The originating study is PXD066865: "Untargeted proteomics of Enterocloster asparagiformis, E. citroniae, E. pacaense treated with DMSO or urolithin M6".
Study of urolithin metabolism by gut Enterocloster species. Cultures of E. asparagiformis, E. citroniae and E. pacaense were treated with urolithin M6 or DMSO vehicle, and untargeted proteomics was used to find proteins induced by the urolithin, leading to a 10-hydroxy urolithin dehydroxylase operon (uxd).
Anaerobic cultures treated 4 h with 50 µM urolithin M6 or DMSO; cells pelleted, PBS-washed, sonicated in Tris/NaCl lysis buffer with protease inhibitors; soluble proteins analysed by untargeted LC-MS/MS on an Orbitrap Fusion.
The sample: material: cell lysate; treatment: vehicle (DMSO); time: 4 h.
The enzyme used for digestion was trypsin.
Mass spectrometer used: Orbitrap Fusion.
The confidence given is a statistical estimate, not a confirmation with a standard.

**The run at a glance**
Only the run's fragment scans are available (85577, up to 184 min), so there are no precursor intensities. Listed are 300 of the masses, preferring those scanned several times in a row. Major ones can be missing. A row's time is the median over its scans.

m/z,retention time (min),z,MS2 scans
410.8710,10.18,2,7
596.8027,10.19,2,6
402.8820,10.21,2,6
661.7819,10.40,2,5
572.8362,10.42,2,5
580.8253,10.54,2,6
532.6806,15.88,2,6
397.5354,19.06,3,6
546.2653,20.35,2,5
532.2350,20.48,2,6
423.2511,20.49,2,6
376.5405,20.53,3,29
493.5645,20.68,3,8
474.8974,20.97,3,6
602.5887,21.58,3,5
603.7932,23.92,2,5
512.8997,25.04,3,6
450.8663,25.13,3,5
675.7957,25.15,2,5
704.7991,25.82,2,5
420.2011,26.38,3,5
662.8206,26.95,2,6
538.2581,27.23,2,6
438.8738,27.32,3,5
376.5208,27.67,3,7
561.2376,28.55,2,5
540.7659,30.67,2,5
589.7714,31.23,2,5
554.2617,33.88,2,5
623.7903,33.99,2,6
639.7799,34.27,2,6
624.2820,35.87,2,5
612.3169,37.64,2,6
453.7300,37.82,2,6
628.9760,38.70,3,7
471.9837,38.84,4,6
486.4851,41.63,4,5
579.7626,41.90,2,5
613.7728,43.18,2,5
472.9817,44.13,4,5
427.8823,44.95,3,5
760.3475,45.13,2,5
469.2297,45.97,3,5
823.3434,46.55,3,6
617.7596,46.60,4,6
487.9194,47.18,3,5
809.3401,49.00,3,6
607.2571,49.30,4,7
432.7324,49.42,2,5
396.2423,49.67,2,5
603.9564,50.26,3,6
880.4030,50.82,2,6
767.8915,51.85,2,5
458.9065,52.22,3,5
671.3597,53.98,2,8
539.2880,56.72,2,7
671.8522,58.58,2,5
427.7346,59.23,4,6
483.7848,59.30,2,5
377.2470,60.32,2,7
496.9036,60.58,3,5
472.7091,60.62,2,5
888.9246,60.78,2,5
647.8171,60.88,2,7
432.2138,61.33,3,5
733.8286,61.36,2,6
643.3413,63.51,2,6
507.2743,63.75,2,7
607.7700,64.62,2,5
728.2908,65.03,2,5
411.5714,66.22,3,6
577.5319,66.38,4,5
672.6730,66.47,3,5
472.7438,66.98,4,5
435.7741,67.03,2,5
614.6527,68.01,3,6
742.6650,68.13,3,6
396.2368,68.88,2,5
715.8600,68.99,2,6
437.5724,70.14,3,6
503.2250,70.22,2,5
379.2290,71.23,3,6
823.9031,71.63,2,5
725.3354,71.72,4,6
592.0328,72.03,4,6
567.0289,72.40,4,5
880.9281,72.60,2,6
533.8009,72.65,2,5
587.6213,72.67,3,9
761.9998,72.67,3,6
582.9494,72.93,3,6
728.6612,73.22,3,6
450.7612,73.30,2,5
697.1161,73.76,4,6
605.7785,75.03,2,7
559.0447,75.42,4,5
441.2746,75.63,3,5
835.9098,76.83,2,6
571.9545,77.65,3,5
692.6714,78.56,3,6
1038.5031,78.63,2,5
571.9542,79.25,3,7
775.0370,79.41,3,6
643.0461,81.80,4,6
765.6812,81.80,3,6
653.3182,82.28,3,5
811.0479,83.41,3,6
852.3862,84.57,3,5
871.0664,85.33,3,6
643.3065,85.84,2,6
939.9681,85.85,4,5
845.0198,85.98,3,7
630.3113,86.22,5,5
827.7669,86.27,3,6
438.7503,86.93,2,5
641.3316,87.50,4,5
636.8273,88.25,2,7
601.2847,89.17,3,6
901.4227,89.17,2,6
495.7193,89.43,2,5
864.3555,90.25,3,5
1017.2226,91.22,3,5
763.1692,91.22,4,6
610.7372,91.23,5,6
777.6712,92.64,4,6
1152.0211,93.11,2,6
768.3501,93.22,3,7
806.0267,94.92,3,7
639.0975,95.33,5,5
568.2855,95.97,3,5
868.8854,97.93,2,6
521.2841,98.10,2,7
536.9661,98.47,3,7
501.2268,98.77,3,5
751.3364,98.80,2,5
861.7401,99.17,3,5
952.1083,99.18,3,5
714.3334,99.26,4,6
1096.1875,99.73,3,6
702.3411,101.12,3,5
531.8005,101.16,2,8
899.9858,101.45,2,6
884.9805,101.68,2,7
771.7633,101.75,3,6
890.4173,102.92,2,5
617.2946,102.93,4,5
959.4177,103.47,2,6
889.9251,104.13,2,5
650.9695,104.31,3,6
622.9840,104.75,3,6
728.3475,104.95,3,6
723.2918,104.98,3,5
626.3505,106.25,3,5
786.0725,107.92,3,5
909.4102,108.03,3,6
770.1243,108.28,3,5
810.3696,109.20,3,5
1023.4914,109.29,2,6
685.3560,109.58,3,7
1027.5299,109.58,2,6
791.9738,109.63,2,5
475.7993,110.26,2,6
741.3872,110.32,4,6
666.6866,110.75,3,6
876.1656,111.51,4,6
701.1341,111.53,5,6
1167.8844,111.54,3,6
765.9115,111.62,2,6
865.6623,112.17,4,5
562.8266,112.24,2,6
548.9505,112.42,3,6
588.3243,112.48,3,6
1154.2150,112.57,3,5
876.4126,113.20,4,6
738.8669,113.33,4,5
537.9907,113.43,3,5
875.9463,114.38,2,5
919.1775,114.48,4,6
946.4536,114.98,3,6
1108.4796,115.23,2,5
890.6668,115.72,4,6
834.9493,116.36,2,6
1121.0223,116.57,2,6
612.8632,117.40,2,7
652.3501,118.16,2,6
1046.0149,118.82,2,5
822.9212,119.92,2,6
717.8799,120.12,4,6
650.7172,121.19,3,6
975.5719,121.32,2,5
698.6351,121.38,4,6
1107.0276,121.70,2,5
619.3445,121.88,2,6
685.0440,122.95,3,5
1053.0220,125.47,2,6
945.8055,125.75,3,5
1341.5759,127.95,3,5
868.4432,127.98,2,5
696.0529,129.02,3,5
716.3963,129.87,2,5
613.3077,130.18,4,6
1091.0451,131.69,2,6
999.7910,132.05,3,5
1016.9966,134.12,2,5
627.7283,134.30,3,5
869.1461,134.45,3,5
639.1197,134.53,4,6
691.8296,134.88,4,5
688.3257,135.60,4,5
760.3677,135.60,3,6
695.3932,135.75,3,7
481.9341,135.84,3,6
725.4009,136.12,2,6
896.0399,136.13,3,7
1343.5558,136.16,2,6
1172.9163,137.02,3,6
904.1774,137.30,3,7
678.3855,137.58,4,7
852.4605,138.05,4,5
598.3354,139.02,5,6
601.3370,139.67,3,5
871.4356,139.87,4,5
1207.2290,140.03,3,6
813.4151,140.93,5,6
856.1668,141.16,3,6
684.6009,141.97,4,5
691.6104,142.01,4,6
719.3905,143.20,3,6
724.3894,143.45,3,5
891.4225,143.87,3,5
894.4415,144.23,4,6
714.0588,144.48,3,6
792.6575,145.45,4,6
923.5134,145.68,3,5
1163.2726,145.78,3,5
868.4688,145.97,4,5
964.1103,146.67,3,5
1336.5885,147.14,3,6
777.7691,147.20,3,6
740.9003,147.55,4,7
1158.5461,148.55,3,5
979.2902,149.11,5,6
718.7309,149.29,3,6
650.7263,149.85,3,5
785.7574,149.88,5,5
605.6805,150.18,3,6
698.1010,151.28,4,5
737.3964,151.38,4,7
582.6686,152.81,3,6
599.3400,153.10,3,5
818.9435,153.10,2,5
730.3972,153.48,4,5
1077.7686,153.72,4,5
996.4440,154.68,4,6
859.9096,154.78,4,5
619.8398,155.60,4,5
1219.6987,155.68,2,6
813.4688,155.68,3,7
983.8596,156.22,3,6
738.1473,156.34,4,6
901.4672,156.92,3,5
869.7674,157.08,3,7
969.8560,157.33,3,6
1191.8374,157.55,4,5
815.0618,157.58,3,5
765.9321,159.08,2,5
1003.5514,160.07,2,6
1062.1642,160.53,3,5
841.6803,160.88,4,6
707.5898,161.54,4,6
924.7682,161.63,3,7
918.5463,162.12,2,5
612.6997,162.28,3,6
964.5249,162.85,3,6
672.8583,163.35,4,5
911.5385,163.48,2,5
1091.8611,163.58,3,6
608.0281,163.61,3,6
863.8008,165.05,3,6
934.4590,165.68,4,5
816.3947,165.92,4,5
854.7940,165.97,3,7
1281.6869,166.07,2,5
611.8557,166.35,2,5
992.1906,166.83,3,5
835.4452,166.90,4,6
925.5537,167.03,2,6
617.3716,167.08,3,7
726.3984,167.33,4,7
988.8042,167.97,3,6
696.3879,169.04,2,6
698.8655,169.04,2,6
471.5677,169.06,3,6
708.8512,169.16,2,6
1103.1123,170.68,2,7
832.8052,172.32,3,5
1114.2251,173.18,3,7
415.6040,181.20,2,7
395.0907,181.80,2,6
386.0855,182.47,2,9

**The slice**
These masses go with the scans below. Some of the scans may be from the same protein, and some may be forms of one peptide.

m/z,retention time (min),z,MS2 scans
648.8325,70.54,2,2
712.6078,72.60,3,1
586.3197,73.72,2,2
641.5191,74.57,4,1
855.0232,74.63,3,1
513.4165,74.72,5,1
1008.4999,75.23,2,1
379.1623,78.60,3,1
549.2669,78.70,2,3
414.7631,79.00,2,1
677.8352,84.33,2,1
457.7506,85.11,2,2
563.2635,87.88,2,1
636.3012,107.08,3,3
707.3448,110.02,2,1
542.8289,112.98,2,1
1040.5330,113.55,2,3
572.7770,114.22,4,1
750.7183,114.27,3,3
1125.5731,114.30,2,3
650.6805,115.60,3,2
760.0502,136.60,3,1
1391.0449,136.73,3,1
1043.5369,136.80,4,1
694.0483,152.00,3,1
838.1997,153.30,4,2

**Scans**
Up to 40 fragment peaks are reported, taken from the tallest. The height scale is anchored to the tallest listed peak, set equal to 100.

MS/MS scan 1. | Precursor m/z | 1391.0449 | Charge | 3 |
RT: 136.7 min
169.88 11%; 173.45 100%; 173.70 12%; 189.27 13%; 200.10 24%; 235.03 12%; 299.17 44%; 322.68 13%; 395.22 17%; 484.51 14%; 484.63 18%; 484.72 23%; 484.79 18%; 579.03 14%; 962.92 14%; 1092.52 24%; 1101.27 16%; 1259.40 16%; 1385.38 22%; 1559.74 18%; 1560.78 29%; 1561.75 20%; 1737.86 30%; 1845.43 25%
ID: QAVIANTPYVQIQVLRPDTTWTDPVVGDTPVTADEGFR at M+1, 0.60; other, 0.40
Annotation: 200.10 = b2, 299.17 = b3, 395.22 = b4-NH3, 1092.52 = y10, 1559.74 = y15

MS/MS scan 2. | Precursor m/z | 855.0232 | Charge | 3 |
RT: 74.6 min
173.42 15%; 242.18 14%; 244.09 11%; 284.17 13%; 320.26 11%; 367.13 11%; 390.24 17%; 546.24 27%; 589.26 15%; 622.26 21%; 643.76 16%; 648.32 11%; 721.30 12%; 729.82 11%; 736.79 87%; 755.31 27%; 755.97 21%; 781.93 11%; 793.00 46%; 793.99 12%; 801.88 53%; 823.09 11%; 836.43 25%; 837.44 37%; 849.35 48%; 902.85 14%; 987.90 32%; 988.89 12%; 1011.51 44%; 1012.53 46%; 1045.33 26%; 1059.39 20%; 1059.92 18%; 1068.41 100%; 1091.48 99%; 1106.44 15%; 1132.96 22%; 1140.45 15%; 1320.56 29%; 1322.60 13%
ID: ADLKC[+58.0055]GIC[+58.0055]GEHGGDPSSVEFC[+58.0055]HK, 0.90
Annotation: 242.18 = int(LK), 284.17 = y2, 367.13 = int(HGGD), 546.24 = y9++, 589.26 = b5, 622.26 = b11++, 721.30 = y5, 736.79 = b14++, 755.31 = y20+++, 793.00 = y21+++, 849.35 = precursor-NH3+++, 902.85 = y16++, 987.90 = y18++, 1059.39 = y19-H2O++, 1059.92 = y19-NH3++, 1068.41 = y19++, 1091.48 = y9, 1106.44 = b10, 1140.45 = b21++, 1320.56 = y12

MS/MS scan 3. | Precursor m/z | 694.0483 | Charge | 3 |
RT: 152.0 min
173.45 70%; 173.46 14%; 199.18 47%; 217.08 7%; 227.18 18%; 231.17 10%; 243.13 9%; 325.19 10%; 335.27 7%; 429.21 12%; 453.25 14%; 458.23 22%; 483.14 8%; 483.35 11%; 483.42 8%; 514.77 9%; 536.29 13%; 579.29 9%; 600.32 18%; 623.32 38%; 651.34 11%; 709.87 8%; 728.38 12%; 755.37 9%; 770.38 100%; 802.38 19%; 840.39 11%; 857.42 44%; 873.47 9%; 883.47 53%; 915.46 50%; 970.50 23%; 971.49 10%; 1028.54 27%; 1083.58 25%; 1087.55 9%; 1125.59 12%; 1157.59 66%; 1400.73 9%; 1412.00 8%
ID: LIPINQFQELIFSNQFK at M+1, 0.99
Annotation: 199.18 = a2, 227.18 = b2, 325.19 = int(PIN), 453.25 = int(PINQ), 536.29 = y4, 600.32 = int(PINQF), 623.32 = y5, 728.38 = int(PINQFQ), 770.38 = y6, 883.47 = y7, 1083.58 = b9, 1125.59 = y9, 1400.73 = y11

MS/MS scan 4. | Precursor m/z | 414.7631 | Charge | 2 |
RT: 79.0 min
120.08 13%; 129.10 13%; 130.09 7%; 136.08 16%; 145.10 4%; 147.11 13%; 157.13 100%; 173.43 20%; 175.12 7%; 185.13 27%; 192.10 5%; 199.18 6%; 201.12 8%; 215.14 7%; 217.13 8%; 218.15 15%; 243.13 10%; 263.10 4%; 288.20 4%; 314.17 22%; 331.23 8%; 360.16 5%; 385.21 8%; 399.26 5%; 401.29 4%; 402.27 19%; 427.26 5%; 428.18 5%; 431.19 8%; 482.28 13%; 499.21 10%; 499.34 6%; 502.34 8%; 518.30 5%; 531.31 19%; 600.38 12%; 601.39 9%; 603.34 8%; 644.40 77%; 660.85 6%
ID: AILEALAK, 0.98
Annotation: 129.10 = y1-H2O, 130.09 = y1-NH3, 147.11 = y1, 157.13 = a2, 185.13 = b2, 201.12 = y2-NH3, 215.14 = int(LE-CO), 218.15 = y2, 243.13 = int(LE), 314.17 = int(LEA), 331.23 = y3, 385.21 = int(EALA), 399.26 = a4, 402.27 = y4, 427.26 = b4, 531.31 = y5, 644.40 = y6

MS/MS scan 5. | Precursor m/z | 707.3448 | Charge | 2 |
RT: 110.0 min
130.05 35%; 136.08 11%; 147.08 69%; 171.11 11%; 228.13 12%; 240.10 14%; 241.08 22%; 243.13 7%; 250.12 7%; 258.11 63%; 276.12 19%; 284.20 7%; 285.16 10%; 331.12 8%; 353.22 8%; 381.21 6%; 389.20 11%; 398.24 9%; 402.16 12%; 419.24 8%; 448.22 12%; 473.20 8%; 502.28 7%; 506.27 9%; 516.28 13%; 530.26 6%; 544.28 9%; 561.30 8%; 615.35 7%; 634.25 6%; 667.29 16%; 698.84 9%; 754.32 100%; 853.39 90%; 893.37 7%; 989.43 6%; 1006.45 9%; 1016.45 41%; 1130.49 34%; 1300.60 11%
ID: IGLNYVSC[+58.0055]SPFR, 0.90
Annotation: 136.08 = imm(Y), 171.11 = b2, 228.13 = int(LN), 284.20 = b3, 285.16 = int(GLN), 381.21 = b4-NH3, 398.24 = b4, 419.24 = y3, 448.22 = int(GLNY), 506.27 = y4, 561.30 = b5, 667.29 = y5, 698.84 = precursor-NH3++, 754.32 = y6, 853.39 = y7, 1016.45 = y8, 1130.49 = y9, 1300.60 = y11
Likely interfering peptide: TDNAASYTSLLEQ (2+), giving 147.08 = y1, 276.12 = y2, 331.12 = b3, 389.20 = y3, 402.16 = b4, 473.20 = b5

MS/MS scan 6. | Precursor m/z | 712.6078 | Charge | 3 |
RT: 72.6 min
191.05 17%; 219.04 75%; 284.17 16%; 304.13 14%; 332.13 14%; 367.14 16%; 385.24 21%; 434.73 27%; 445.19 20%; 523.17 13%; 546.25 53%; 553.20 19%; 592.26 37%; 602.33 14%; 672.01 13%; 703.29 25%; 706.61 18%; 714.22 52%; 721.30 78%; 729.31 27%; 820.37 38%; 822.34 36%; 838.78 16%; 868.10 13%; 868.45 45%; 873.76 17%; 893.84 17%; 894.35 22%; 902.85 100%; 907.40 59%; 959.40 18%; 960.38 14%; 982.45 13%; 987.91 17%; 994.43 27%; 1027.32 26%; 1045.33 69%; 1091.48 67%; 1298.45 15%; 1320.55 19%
Against scan 2, the neutral mass is about 427.25 Da lighter. Shared peaks include scan 2's y2, y5, y9, y9++, y12, y16++ and y18++. Moved by the same mass, divided by the ion's charge: scan 2's b14++ to 523.17 (b10++ here).
ID: C[+58.0055]GIC[+58.0055]GEHGGDPSSVEFC[+58.0055]HK, 0.90
Annotation: 191.05 = a2, 219.04 = b2, 284.17 = y2, 304.13 = a3, 332.13 = b3, 367.14 = int(HGGD), 445.19 = y3, 523.17 = b10++, 546.25 = y9++, 592.26 = y4, 703.29 = y5-H2O, 706.61 = precursor-H2O+++, 721.30 = y5, 729.31 = y13++, 820.37 = y6, 822.34 = y15++, 893.84 = y16-H2O++, 894.35 = y16-NH3++, 902.85 = y16++, 907.40 = y7, 959.40 = y17++, 987.91 = y18++, 994.43 = y8, 1027.32 = b10-H2O, 1045.33 = b10, 1091.48 = y9, 1298.45 = b13-H2O, 1320.55 = y12

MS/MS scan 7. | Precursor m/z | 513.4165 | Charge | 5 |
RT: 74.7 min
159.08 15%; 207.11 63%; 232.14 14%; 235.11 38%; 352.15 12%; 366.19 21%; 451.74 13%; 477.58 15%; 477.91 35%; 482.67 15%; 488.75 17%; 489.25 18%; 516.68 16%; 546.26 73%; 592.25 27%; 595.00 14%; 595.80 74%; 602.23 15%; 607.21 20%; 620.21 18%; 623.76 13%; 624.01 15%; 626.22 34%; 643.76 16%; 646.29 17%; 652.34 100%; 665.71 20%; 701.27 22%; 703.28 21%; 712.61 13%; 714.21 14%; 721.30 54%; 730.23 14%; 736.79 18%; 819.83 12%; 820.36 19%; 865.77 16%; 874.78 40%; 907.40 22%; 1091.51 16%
Against scan 6, this peptide measures about 427.24 Da heavier. Shared peaks include scan 6's y4, y5, y6 and y7. Moved by the same mass, divided by the ion's charge: scan 6's b2 to 646.29 (b6 here), b10++ to 736.79 (b14++ here).
ID: ADLKC[+58.0055]GIC[+58.0055]GEHGGDPSSVEFC[+58.0055]HK, 0.90
Annotation: 159.08 = a2, 352.15 = y5-H2O++, 592.25 = y4, 602.23 = y16+++, 623.76 = y11-NH3++, 646.29 = b6, 703.28 = y5-H2O, 712.61 = y19+++, 721.30 = y5, 736.79 = b14++, 819.83 = b16-H2O++, 820.36 = y6, 907.40 = y7

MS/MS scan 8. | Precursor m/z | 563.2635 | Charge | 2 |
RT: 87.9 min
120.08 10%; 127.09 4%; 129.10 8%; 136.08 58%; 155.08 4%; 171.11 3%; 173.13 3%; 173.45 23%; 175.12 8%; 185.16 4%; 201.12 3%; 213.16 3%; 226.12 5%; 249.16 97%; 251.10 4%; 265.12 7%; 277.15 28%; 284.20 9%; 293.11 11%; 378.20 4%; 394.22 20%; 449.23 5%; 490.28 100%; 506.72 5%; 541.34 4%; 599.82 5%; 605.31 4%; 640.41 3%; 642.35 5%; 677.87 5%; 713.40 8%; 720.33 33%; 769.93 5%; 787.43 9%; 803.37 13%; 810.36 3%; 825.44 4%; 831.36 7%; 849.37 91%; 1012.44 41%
ID: IYES[+27.9949]DPFAR, 0.90
Annotation: 120.08 = imm(F), 136.08 = imm(Y), 175.12 = y1, 249.16 = a2, 265.12 = int(YE-CO), 277.15 = b2, 293.11 = int(YE), 378.20 = a3, 490.28 = y4, 506.72 = y8++, 720.33 = y6, 831.36 = y7-H2O, 849.37 = y7, 1012.44 = y8

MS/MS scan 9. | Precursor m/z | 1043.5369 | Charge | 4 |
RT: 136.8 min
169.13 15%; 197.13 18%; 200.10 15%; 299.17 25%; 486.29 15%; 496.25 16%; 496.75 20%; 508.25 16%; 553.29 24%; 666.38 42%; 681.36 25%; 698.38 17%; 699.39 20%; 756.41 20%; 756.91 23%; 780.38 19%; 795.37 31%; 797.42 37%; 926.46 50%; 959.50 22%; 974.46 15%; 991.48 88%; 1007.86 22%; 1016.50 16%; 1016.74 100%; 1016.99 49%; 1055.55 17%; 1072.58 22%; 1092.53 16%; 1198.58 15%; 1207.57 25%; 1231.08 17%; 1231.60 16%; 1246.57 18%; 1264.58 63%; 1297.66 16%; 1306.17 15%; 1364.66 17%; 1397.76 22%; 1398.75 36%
ID: QAVIANTPYVQIQVLRPDTTWTDPVVGDTPVTADEGFR at M+1, 0.90
Annotation: 200.10 = b2, 299.17 = b3, 496.25 = y9++, 496.75 = y9++ isotope, 508.25 = y4, 681.36 = b7-NH3, 698.38 = b7, 699.39 = b7 isotope, 780.38 = y15++, 795.37 = y7, 974.46 = y9-NH3, 991.48 = y9, 1092.53 = y10, 1207.57 = y11, 1246.57 = y12-H2O, 1264.58 = y12, 1297.66 = b23-NH3++, 1306.17 = b23++

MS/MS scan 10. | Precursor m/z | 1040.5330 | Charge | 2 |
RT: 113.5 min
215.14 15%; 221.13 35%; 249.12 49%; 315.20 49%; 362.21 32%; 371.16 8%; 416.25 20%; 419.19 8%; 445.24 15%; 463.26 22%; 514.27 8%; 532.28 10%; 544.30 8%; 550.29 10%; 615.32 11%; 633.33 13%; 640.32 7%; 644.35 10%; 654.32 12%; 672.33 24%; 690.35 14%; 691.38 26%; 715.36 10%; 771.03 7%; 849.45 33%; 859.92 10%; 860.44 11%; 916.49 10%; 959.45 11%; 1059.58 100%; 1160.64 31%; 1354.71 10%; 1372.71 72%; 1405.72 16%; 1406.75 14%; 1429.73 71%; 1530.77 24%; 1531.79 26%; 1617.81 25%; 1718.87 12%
ID: TFLTSTGPDTPLGTFQTPAK, 0.99
Annotation: 215.14 = int(LT), 221.13 = a2, 249.12 = b2, 315.20 = y3, 362.21 = b3, 371.16 = int(TGPD), 416.25 = y4, 445.24 = b4-H2O, 463.26 = b4, 532.28 = b5-H2O, 544.30 = y5, 550.29 = b5, 633.33 = b6-H2O, 690.35 = b7-H2O, 691.38 = y6, 715.36 = y14++, 849.45 = y8, 859.92 = y17++, 916.49 = y18++, 1059.58 = y10, 1160.64 = y11, 1354.71 = y13-H2O, 1372.71 = y13, 1429.73 = y14, 1530.77 = y15, 1531.79 = y15 isotope, 1617.81 = y16, 1718.87 = y17

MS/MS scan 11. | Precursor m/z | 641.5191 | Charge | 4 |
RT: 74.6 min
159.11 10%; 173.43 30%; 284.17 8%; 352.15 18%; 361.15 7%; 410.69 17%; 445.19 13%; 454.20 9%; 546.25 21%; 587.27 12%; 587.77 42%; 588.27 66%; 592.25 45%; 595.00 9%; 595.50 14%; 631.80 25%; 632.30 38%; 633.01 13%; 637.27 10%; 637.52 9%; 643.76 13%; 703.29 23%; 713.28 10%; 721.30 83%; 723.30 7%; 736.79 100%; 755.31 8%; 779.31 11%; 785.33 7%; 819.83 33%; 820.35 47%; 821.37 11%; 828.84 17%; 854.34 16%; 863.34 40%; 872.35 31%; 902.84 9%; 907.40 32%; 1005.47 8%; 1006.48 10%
Same neutral mass as scan 2, in a different charge state and at about the same time. Recurring here: scan 2's b14++, y2, y5, y9++, y16++ and y20+++.
ID: ADLKC[+58.0055]GIC[+58.0055]GEHGGDPSSVEFC[+58.0055]HK, 0.90
Annotation: 284.17 = y2, 352.15 = y5-H2O++, 361.15 = y5++, 410.69 = y6++, 445.19 = y3, 454.20 = y7++, 546.25 = y9++, 592.25 = y4, 595.00 = y21++++, 637.27 = precursor-NH3++++, 637.52 = precursor-NH3++++ isotope, 703.29 = y5-H2O, 721.30 = y5, 736.79 = b14++, 755.31 = y20+++, 819.83 = b16-H2O++, 828.84 = b16++, 863.34 = b17-H2O++, 872.35 = b17++, 902.84 = y16++, 907.40 = y7

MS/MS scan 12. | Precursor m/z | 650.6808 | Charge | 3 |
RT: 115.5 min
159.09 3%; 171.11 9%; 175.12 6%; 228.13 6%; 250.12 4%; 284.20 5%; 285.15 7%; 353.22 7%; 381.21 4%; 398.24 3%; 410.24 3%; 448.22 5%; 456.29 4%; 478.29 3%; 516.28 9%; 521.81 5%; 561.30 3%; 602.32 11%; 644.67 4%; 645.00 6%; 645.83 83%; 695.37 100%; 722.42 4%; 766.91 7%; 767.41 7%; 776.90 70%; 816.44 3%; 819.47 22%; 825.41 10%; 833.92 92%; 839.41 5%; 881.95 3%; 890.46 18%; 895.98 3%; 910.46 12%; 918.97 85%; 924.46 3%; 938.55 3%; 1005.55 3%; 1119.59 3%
Compared with scan 5, the neutral mass is about 536.35 Da heavier. Recurring here: scan 5's b2, b3, b4 and b5.
ID: IGLNYVSC[+58.0055]SPFRVPIAR, 0.90
Annotation: 171.11 = b2, 175.12 = y1, 228.13 = int(LN), 284.20 = b3, 285.15 = int(GLN), 381.21 = b4-NH3, 398.24 = b4, 448.22 = int(GLNY), 456.29 = y4, 478.29 = y8++, 521.81 = y9++, 561.30 = b5, 602.32 = y10++, 644.67 = precursor-H2O+++, 645.00 = precursor-NH3+++, 645.83 = y11++, 695.37 = y12++, 776.90 = y13++, 825.41 = y14-NH3++, 833.92 = y14++, 881.95 = y15-NH3++, 890.46 = y15++, 910.46 = y16-NH3++, 918.97 = y16++, 938.55 = y8-NH3
Likely interfering peptide: TGGTVGIDKNWPSSFLLR (3+), giving 722.42 = y6, 819.47 = y7, 1005.55 = y8, 1119.59 = y9

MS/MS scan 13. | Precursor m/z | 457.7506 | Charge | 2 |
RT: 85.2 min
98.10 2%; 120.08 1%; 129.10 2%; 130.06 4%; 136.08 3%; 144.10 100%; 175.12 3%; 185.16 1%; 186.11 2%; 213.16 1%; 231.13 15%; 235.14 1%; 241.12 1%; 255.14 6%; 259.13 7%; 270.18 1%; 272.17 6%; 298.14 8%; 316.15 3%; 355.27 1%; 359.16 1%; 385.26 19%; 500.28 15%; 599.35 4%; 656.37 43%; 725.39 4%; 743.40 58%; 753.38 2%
ID: DISVDIPR, 0.99
Annotation: 175.12 = y1, 255.14 = y2-NH3, 272.17 = y2, 298.14 = b3-H2O, 316.15 = b3, 385.26 = y3, 500.28 = y4, 599.35 = y5

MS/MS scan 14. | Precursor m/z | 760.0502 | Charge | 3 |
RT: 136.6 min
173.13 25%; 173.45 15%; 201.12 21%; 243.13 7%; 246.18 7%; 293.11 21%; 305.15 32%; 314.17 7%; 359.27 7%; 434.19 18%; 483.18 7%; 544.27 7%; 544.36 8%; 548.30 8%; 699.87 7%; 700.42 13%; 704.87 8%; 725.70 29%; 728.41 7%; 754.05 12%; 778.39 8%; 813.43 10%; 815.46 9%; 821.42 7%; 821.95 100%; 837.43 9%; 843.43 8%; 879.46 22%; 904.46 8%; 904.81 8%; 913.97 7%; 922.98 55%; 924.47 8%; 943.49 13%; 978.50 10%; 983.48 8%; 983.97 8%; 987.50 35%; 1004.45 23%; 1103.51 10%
ID: [+27.9949]-IYESDPFARLDQDGVGQLVK, 0.35; other, 0.65
Annotation: 246.18 = y2, 293.11 = int(YE), 305.15 = b2, 359.27 = y3, 434.19 = b3, 754.05 = precursor-H2O+++, 813.43 = y15-NH3++, 815.46 = y8, 821.95 = y15++, 879.46 = y16++, 913.97 = y17-H2O++, 922.98 = y17++, 978.50 = y18-H2O++, 987.50 = y18++

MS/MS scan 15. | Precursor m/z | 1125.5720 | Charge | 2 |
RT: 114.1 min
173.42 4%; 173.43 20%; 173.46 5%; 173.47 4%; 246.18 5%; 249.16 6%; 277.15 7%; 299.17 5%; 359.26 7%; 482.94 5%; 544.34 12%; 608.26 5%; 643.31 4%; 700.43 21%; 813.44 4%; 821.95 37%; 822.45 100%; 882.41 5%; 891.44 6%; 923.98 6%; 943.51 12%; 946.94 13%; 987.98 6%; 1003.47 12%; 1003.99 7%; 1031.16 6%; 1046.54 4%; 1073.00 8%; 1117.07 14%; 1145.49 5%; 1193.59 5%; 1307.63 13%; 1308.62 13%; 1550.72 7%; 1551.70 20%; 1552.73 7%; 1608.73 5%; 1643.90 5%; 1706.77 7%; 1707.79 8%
ID: IYESDPFARLDQDGVGQLVK, 0.90
Annotation: 246.18 = y2, 249.16 = a2, 277.15 = b2, 299.17 = int(GQL), 359.26 = y3, 544.34 = y5, 608.26 = b5, 700.43 = y7, 813.44 = y15-NH3++, 821.95 = y15++, 882.41 = b16++, 943.51 = y9, 1117.07 = precursor-NH3++, 1307.63 = b11, 1550.72 = b13

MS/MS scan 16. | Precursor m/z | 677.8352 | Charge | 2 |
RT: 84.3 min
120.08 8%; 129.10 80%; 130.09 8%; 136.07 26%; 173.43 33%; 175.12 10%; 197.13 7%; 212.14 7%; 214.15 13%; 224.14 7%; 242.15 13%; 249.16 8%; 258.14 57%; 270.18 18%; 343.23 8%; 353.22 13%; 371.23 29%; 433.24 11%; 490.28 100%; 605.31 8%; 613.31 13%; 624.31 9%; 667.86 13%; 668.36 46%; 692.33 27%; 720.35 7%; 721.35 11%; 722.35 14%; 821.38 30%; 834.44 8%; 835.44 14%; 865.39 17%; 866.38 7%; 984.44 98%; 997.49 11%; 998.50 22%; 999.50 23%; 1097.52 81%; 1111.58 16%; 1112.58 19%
ID: AK[+58.0055]IYESDPFAR, 0.60; other, 0.40
Annotation: 120.08 = imm(F), 136.07 = imm(Y), 175.12 = y1, 258.14 = b2, 343.23 = a3, 353.22 = b3-H2O, 371.23 = b3, 490.28 = y4, 605.31 = y5, 692.33 = y6, 821.38 = y7, 865.39 = b7, 984.44 = y8, 1097.52 = y9

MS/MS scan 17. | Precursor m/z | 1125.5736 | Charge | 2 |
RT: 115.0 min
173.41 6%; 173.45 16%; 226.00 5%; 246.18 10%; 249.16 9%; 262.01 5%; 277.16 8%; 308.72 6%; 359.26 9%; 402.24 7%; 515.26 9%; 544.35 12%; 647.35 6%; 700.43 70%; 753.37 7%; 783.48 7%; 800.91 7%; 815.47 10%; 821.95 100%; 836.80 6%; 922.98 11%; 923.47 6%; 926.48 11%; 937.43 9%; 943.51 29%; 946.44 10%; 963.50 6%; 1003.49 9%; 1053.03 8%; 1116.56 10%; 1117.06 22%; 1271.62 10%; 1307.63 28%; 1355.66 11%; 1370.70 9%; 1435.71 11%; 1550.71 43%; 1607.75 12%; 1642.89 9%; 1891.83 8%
The same precursor as scan 15. Shared peaks include scan 15's b11, b13, y2, y3, y5, y7, y9 and y15++.
ID: IYESDPFARLDQDGVGQLVK, 0.99
Annotation: 246.18 = y2, 249.16 = a2, 277.16 = b2, 359.26 = y3, 544.35 = y5, 700.43 = y7, 815.47 = y8, 821.95 = y15++, 922.98 = y17++, 926.48 = y9-NH3, 937.43 = b17-H2O++, 943.51 = y9, 946.44 = b17++, 1116.56 = precursor-H2O++, 1117.06 = precursor-NH3++, 1307.63 = b11, 1435.71 = b12, 1550.71 = b13, 1607.75 = b14, 1642.89 = y15

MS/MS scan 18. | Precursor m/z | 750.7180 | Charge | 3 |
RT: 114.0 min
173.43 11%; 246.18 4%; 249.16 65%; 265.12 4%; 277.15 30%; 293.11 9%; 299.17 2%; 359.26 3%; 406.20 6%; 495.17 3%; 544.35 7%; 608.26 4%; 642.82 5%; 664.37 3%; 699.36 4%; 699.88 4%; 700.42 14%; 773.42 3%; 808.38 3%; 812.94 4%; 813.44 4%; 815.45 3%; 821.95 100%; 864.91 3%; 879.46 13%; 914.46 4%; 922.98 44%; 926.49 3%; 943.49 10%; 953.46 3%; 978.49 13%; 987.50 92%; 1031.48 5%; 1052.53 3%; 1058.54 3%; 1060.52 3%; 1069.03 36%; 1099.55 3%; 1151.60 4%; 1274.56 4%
Same neutral mass as scan 17, in a different charge state. Recurring here: scan 17's b2, y2, y3, y5, y8, y15++ and y17++.
ID: IYESDPFARLDQDGVGQLVK, 0.99
Annotation: 246.18 = y2, 249.16 = a2, 265.12 = int(YE-CO), 277.15 = b2, 293.11 = int(YE), 299.17 = int(GQL), 359.26 = y3, 406.20 = b3, 495.17 = int(YESD), 544.35 = y5, 608.26 = b5, 664.37 = y12++, 773.42 = y14++, 812.94 = y15-H2O++, 813.44 = y15-NH3++, 815.45 = y8, 821.95 = y15++, 879.46 = y16++, 914.46 = y17-NH3++, 922.98 = y17++, 926.49 = y9-NH3, 978.49 = y18-H2O++, 987.50 = y18++, 1052.53 = b19++, 1058.54 = y10, 1060.52 = y19-NH3++, 1069.03 = y19++

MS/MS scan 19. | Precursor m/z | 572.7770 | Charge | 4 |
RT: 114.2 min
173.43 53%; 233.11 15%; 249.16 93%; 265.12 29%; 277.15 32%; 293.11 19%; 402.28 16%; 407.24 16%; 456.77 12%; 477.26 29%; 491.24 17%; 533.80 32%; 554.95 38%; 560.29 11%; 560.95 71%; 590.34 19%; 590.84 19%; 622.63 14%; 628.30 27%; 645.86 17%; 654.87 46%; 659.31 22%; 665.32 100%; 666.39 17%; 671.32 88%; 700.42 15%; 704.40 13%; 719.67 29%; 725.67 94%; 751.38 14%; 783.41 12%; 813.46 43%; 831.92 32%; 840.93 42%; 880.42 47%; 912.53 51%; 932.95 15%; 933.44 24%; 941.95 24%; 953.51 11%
ID: IYESDPFARLDQDGVGQLVK + a calcium ion in place of two protons (+37.947 Da) (site open), 0.40; other, 0.60
Annotation: 249.16 = a2, 265.12 = int(YE-CO), 277.15 = b2, 293.11 = int(YE), 491.24 = y9++, 560.95 = y15+++, 628.30 = y17+++, 671.32 = y18+++, 725.67 = y19+++, 831.92 = y15-H2O++, 840.93 = y15++, 932.95 = y17-H2O++, 933.44 = y17-NH3++, 941.95 = y17++

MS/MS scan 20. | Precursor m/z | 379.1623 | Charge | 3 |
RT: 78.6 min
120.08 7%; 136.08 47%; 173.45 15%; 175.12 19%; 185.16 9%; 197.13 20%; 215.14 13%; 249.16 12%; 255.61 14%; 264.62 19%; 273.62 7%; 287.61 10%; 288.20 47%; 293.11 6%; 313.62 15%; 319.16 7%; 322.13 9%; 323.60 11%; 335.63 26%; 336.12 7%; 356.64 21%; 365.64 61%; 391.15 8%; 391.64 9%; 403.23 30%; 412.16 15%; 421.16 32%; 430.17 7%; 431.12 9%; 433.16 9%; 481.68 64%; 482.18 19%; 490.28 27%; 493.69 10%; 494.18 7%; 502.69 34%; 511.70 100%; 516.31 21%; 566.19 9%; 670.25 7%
Relative to scan 8, this peptide measures about 9.95 Da heavier. The peaks in common include that scan's y1 and y4. Shifted by that mass, divided by the ion's charge: scan 8's y8++ to 511.70.
ID: IYESDPFAR with a calcium ion in place of two protons (+37.947 Da); the site is not settled, 0.90
Annotation: 120.08 = imm(F), 136.08 = imm(Y), 175.12 = y1, 249.16 = a2, 293.11 = int(YE), 313.62 = y5-NH3++, 322.13 = y5++, 356.64 = y6-H2O++, 365.64 = y6++, 421.16 = y7-H2O++, 430.17 = y7++, 490.28 = y4, 502.69 = y8-H2O++, 511.70 = y8++

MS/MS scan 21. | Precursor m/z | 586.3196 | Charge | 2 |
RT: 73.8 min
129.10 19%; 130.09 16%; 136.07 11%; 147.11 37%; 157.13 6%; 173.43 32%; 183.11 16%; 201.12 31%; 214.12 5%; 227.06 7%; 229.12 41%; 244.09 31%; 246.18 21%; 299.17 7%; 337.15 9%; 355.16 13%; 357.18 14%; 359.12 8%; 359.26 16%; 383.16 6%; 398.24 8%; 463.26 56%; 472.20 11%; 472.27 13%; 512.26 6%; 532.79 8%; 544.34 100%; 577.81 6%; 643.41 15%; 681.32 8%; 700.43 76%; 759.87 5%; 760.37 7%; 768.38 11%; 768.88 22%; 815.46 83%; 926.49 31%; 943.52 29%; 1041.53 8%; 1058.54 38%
Against scan 15, the neutral mass is about 1078.50 Da lighter. The peaks in common include scan 15's y2, y3, y5, y7 and y9.
ID: LDQDGVGQLVK, 0.99
Annotation: 129.10 = y1-H2O, 130.09 = y1-NH3, 147.11 = y1, 201.12 = a2, 214.12 = int(GVG), 229.12 = b2, 244.09 = int(DQ), 246.18 = y2, 299.17 = int(GQL), 357.18 = b3, 359.12 = int(DQD), 359.26 = y3, 398.24 = int(VGQL), 463.26 = y9-H2O++, 472.20 = b4, 472.27 = y9++, 544.34 = y5, 577.81 = precursor-NH3++, 643.41 = y6, 700.43 = y7, 815.46 = y8, 926.49 = y9-NH3, 943.52 = y9, 1041.53 = y10-NH3, 1058.54 = y10

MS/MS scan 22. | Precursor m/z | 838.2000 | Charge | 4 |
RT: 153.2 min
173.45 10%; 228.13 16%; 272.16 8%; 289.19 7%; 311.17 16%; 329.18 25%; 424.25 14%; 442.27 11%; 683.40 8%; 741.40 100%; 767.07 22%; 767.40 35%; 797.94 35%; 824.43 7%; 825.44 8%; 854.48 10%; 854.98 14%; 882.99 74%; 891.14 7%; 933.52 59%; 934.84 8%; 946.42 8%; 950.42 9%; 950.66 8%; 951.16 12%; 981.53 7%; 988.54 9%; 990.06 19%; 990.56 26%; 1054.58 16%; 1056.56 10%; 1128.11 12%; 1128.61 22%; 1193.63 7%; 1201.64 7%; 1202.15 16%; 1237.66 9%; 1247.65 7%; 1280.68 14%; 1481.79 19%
ID: no confident match

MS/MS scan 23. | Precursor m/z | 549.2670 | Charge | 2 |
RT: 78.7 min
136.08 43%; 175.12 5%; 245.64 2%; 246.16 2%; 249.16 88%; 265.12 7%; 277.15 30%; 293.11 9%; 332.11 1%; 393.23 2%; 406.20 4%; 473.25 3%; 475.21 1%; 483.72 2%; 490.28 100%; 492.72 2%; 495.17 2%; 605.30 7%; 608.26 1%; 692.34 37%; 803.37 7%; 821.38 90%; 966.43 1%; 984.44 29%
Against scan 8, this peptide measures about 27.99 Da lighter. Recurring here: scan 8's b2, y1 and y4. Moved by the same mass, divided by the ion's charge: that scan's y6 to 692.34, y7 to 821.38, y8 to 984.44, y8++ to 492.72.
ID: IYESDPFAR, 0.99
Annotation: 136.08 = imm(Y), 175.12 = y1, 245.64 = y4++, 246.16 = y2, 249.16 = a2, 265.12 = int(YE-CO), 277.15 = b2, 293.11 = int(YE), 332.11 = int(ESD), 393.23 = y3, 406.20 = b3, 473.25 = y4-NH3, 483.72 = y8-H2O++, 490.28 = y4, 492.72 = y8++, 495.17 = int(YESD), 605.30 = y5, 608.26 = b5, 692.34 = y6, 803.37 = y7-H2O, 821.38 = y7, 966.43 = y8-H2O, 984.44 = y8

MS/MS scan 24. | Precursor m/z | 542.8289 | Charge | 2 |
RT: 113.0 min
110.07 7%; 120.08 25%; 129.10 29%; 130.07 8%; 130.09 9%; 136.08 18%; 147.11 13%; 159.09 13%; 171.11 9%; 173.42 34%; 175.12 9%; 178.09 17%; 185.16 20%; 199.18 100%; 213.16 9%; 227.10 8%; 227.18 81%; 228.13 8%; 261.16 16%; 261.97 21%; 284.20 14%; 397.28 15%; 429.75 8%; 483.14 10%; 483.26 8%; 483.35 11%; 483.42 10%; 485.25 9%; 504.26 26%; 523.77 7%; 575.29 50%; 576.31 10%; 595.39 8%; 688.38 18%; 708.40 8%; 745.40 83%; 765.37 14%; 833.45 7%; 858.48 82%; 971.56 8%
ID: LLIGIAGWNK, 0.99
Annotation: 129.10 = y1-H2O, 130.09 = y1-NH3, 147.11 = y1, 159.09 = imm(W), 171.11 = int(IG), 199.18 = a2, 227.18 = b2, 261.16 = y2, 284.20 = int(LIG), 397.28 = b4, 429.75 = y8++, 504.26 = y4, 575.29 = y5, 688.38 = y6, 745.40 = y7, 858.48 = y8, 971.56 = y9

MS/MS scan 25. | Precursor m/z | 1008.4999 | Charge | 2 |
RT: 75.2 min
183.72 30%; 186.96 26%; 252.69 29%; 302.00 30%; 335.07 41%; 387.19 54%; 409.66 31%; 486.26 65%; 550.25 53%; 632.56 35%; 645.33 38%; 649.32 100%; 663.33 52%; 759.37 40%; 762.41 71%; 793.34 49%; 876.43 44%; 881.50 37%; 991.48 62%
ID: unknown

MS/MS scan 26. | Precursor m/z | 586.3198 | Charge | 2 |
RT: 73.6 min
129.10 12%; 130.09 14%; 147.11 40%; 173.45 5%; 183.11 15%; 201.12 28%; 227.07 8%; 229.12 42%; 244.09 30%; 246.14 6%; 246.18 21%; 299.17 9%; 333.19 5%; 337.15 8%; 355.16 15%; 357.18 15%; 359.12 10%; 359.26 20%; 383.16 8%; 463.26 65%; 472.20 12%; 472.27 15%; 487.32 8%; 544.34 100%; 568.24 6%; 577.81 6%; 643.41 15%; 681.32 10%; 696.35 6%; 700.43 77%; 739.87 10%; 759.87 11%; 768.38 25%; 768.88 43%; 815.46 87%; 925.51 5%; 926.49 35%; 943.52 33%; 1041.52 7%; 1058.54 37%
The same precursor as scan 21 and at about the same time. The peaks in common include scan 21's y3, y5, y6, y7, y8, y9, y9++ and y10.
ID: LDQDGVGQLVK, 0.99
Annotation: 129.10 = y1-H2O, 130.09 = y1-NH3, 147.11 = y1, 201.12 = a2, 229.12 = b2, 244.09 = int(DQ), 246.18 = y2, 299.17 = int(GQL), 357.18 = b3, 359.12 = int(DQD), 359.26 = y3, 463.26 = y9-H2O++, 472.20 = b4, 472.27 = y9++, 487.32 = y4, 544.34 = y5, 643.41 = y6, 700.43 = y7, 815.46 = y8, 925.51 = y9-H2O, 926.49 = y9-NH3, 943.52 = y9, 1041.52 = y10-NH3, 1058.54 = y10

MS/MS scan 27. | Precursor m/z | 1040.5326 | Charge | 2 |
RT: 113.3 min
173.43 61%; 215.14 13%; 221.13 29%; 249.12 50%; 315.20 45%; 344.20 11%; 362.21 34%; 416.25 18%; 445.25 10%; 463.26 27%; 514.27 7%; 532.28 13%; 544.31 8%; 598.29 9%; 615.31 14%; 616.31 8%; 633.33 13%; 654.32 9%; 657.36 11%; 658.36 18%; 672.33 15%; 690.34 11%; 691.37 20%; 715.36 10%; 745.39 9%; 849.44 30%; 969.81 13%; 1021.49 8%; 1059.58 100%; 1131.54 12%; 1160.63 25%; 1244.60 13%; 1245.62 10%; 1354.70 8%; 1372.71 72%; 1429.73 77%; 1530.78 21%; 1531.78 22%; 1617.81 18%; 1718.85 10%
Same precursor as scan 10 and at about the same time. Recurring here: scan 10's y8, y10, y11, y13, y14, y15, y16 and y17.
ID: TFLTSTGPDTPLGTFQTPAK, 0.99
Annotation: 215.14 = int(LT), 221.13 = a2, 249.12 = b2, 315.20 = y3, 344.20 = b3-H2O, 362.21 = b3, 416.25 = y4, 445.25 = b4-H2O, 463.26 = b4, 532.28 = b5-H2O, 544.31 = y5, 633.33 = b6-H2O, 690.34 = b7-H2O, 691.37 = y6, 849.44 = y8, 1021.49 = b10, 1059.58 = y10, 1160.63 = y11, 1354.70 = y13-H2O, 1372.71 = y13, 1429.73 = y14, 1530.78 = y15, 1531.78 = y15 isotope, 1617.81 = y16, 1718.85 = y17

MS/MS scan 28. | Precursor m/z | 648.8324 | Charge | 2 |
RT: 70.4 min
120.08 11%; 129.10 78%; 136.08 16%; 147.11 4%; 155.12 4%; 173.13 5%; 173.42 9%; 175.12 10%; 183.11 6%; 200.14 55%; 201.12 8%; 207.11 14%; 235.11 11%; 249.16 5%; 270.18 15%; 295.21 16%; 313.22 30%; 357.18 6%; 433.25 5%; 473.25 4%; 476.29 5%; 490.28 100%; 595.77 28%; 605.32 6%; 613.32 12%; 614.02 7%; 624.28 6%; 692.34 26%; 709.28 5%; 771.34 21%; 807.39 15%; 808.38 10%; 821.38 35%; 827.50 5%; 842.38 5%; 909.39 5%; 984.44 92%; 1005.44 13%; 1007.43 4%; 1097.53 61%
Relative to scan 23, this peptide measures about 199.13 Da heavier. Recurring here: that scan's y1, y4, y6, y7 and y8. Shifted by that mass: that scan's b2 to 476.29 (b4 here), b5 to 807.39 (b7 here).
ID: AKIYESDPFAR, 0.99
Annotation: 120.08 = imm(F), 136.08 = imm(Y), 175.12 = y1, 183.11 = b2-NH3, 200.14 = b2, 295.21 = b3-H2O, 313.22 = b3, 473.25 = y4-NH3, 476.29 = b4, 490.28 = y4, 613.32 = y10++, 692.34 = y6, 807.39 = b7, 821.38 = y7, 984.44 = y8, 1097.53 = y9

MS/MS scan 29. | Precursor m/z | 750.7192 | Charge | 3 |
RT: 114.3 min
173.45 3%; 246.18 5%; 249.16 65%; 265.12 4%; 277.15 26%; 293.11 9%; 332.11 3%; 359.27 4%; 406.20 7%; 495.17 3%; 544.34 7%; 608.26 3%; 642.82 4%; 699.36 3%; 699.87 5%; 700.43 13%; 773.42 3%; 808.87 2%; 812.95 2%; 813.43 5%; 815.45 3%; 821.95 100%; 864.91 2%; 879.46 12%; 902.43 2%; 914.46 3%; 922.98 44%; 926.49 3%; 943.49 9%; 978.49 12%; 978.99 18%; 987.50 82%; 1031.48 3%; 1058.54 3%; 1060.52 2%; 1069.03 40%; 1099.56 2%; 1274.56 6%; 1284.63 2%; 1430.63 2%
The same neutral mass as scan 17, at another charge. Recurring here: that scan's b2, y2, y3, y5, y8, y15++ and y17++.
ID: IYESDPFARLDQDGVGQLVK, 0.99
Annotation: 246.18 = y2, 249.16 = a2, 265.12 = int(YE-CO), 277.15 = b2, 293.11 = int(YE), 332.11 = int(ESD), 359.27 = y3, 406.20 = b3, 495.17 = int(YESD), 544.34 = y5, 608.26 = b5, 773.42 = y14++, 813.43 = y15-NH3++, 815.45 = y8, 821.95 = y15++, 879.46 = y16++, 914.46 = y17-NH3++, 922.98 = y17++, 926.49 = y9-NH3, 978.49 = y18-H2O++, 978.99 = y18-NH3++, 987.50 = y18++, 1058.54 = y10, 1060.52 = y19-NH3++, 1069.03 = y19++

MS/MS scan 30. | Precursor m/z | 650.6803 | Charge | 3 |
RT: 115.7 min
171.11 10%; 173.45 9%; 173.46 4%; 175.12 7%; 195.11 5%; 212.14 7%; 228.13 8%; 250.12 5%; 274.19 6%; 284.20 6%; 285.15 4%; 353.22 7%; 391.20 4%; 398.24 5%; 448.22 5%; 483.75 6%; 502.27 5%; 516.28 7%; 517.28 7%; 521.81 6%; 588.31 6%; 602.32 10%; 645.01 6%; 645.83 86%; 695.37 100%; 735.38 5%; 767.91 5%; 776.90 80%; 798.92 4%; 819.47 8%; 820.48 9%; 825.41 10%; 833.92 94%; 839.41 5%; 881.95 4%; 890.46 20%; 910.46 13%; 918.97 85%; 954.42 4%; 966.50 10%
Same precursor as scan 12 and at about the same time. The peaks in common include scan 12's y9++, y10++, y11++, y12++, y13++, y14++, y15++ and y16++.
ID: IGLNYVSC[+58.0055]SPFRVPIAR, 0.90
Annotation: 171.11 = b2, 175.12 = y1, 228.13 = int(LN), 284.20 = b3, 285.15 = int(GLN), 391.20 = int(LNY), 398.24 = b4, 448.22 = int(GLNY), 521.81 = y9++, 602.32 = y10++, 645.01 = precursor-NH3+++, 645.83 = y11++, 695.37 = y12++, 776.90 = y13++, 825.41 = y14-NH3++, 833.92 = y14++, 881.95 = y15-NH3++, 890.46 = y15++, 910.46 = y16-NH3++, 918.97 = y16++

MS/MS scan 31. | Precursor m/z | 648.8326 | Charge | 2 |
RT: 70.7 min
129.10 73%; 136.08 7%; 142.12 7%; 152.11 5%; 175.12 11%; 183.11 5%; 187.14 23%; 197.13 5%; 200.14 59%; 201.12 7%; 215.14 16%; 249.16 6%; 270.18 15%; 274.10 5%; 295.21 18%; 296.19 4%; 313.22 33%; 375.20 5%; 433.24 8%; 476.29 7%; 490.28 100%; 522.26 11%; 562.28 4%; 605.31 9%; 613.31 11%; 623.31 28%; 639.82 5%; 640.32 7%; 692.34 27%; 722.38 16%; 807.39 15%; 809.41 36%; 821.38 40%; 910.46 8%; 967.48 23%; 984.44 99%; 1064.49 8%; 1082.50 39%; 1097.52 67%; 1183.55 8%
The same precursor as scan 28 and at about the same time. The peaks in common include that scan's b7, y1, y4, y6, y7, y8, y9 and y10++.
ID: AKIYESDPFAR, 0.99
Annotation: 136.08 = imm(Y), 175.12 = y1, 183.11 = b2-NH3, 200.14 = b2, 295.21 = b3-H2O, 296.19 = b3-NH3, 313.22 = b3, 476.29 = b4, 490.28 = y4, 613.31 = y10++, 640.32 = precursor-NH3++, 692.34 = y6, 807.39 = b7, 821.38 = y7, 984.44 = y8, 1097.52 = y9
Likely interfering peptide: LTDGTSVTFAER (2+), giving 215.14 = b2, 375.20 = y3, 522.26 = y4, 623.31 = y5, 722.38 = y6, 809.41 = y7, 910.46 = y8, 967.48 = y9, 1082.50 = y10, 1183.55 = y11

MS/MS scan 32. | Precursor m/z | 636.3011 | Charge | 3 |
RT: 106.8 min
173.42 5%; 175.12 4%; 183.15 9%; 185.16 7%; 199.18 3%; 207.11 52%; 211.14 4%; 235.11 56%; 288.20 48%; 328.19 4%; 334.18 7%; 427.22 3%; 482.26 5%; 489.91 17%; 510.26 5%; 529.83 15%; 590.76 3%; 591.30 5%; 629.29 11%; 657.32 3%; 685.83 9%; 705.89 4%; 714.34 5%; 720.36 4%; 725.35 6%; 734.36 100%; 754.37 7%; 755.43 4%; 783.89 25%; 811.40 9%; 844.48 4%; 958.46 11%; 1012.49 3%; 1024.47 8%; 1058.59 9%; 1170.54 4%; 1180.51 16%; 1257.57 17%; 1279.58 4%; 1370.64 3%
ID: not identified

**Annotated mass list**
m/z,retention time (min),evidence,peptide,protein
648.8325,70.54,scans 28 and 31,AKIYESDPFAR,ppdK
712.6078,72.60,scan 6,C[+58.0055]GIC[+58.0055]GEHGGDPSSVEFC[+58.0055]HK,ppdK
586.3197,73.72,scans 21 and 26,LDQDGVGQLVK,ppdK
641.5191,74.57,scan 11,ADLKC[+58.0055]GIC[+58.0055]GEHGGDPSSVEFC[+58.0055]HK,ppdK
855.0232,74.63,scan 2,ADLKC[+58.0055]GIC[+58.0055]GEHGGDPSSVEFC[+58.0055]HK,ppdK
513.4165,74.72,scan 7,ADLKC[+58.0055]GIC[+58.0055]GEHGGDPSSVEFC[+58.0055]HK,ppdK
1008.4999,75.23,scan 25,unknown,-
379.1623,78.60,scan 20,IYESDPFAR with a calcium ion in place of two protons (+37.947 Da) (unlocalised),ppdK
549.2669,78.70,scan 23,IYESDPFAR,ppdK
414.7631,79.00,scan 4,AILEALAK,uvrA
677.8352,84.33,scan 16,AK[+58.0055]IYESDPFAR (uncertain),"ppdK, if the peptide is right"
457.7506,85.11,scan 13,DISVDIPR,uvrA
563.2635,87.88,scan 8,IYES[+27.9949]DPFAR,ppdK
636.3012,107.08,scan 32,unknown,-
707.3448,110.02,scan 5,IGLNYVSC[+58.0055]SPFR,ppdK
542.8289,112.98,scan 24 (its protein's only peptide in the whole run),LLIGIAGWNK,"Hydrolase, NUDIX family (C0CVP6) (rests on one peptide)"
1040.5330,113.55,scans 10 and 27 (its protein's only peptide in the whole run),TFLTSTGPDTPLGTFQTPAK,ErfK/YbiS/YcfS/YnhG (C0CUE0) (rests on one peptide)
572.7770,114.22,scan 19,IYESDPFARLDQDGVGQLVK + a calcium ion in place of two protons (+37.947 Da) (site open) (only a guess),"ppdK, if the peptide is right"
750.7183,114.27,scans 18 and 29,IYESDPFARLDQDGVGQLVK,ppdK
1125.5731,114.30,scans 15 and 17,IYESDPFARLDQDGVGQLVK,ppdK
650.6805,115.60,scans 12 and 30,IGLNYVSC[+58.0055]SPFRVPIAR,ppdK
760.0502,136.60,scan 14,[+27.9949]-IYESDPFARLDQDGVGQLVK (only a guess),"ppdK, if the peptide is right"
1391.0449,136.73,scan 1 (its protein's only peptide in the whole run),QAVIANTPYVQIQVLRPDTTWTDPVVGDTPVTADEGFR at M+1 (uncertain),"ErfK/YbiS/YcfS/YnhG (C0CUE0), if the peptide is right (rests on one peptide)"
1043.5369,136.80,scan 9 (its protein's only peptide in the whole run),QAVIANTPYVQIQVLRPDTTWTDPVVGDTPVTADEGFR at M+1,ErfK/YbiS/YcfS/YnhG (C0CUE0) (rests on one peptide)
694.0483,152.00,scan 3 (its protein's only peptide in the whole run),LIPINQFQELIFSNQFK at M+1,"Hydrolase, NUDIX family (C0CVP6) (rests on one peptide)"
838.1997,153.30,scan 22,unknown,-

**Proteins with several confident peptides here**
- Scans 2, 5, 6, 7, 8, 11, 12, 15, 17, 18, 20, 21, 23, 26, 28, 29, 30 and 31: 8 peptides of Pyruvate, phosphate dikinase (ppdK, A0A3E2VQK9, Enterocloster citroniae). These scans cover residues 794-815 and 826-865 of its 876 residues. Scans 14, 16 and 19 may belong here too.
- Scans 3 and 24: 2 peptides of Hydrolase, NUDIX family (CLOSTASPAR_01049, C0CVP6, [Clostridium] asparagiforme). These scans cover residues 147-173 of its 180 residues.
- Scans 4 and 13: 2 peptides of UvrABC system protein A (uvrA, C0D6E2, [Clostridium] asparagiforme). These scans cover residues 18-25 and 323-330 of its 605 residues.
- Scans 9, 10 and 27: 2 peptides of ErfK/YbiS/YcfS/YnhG (CLOSTASPAR_00589, C0CUE0, [Clostridium] asparagiforme). These scans cover residues 107-144 and 362-381 of its 491 residues. Scan 1 may belong here too.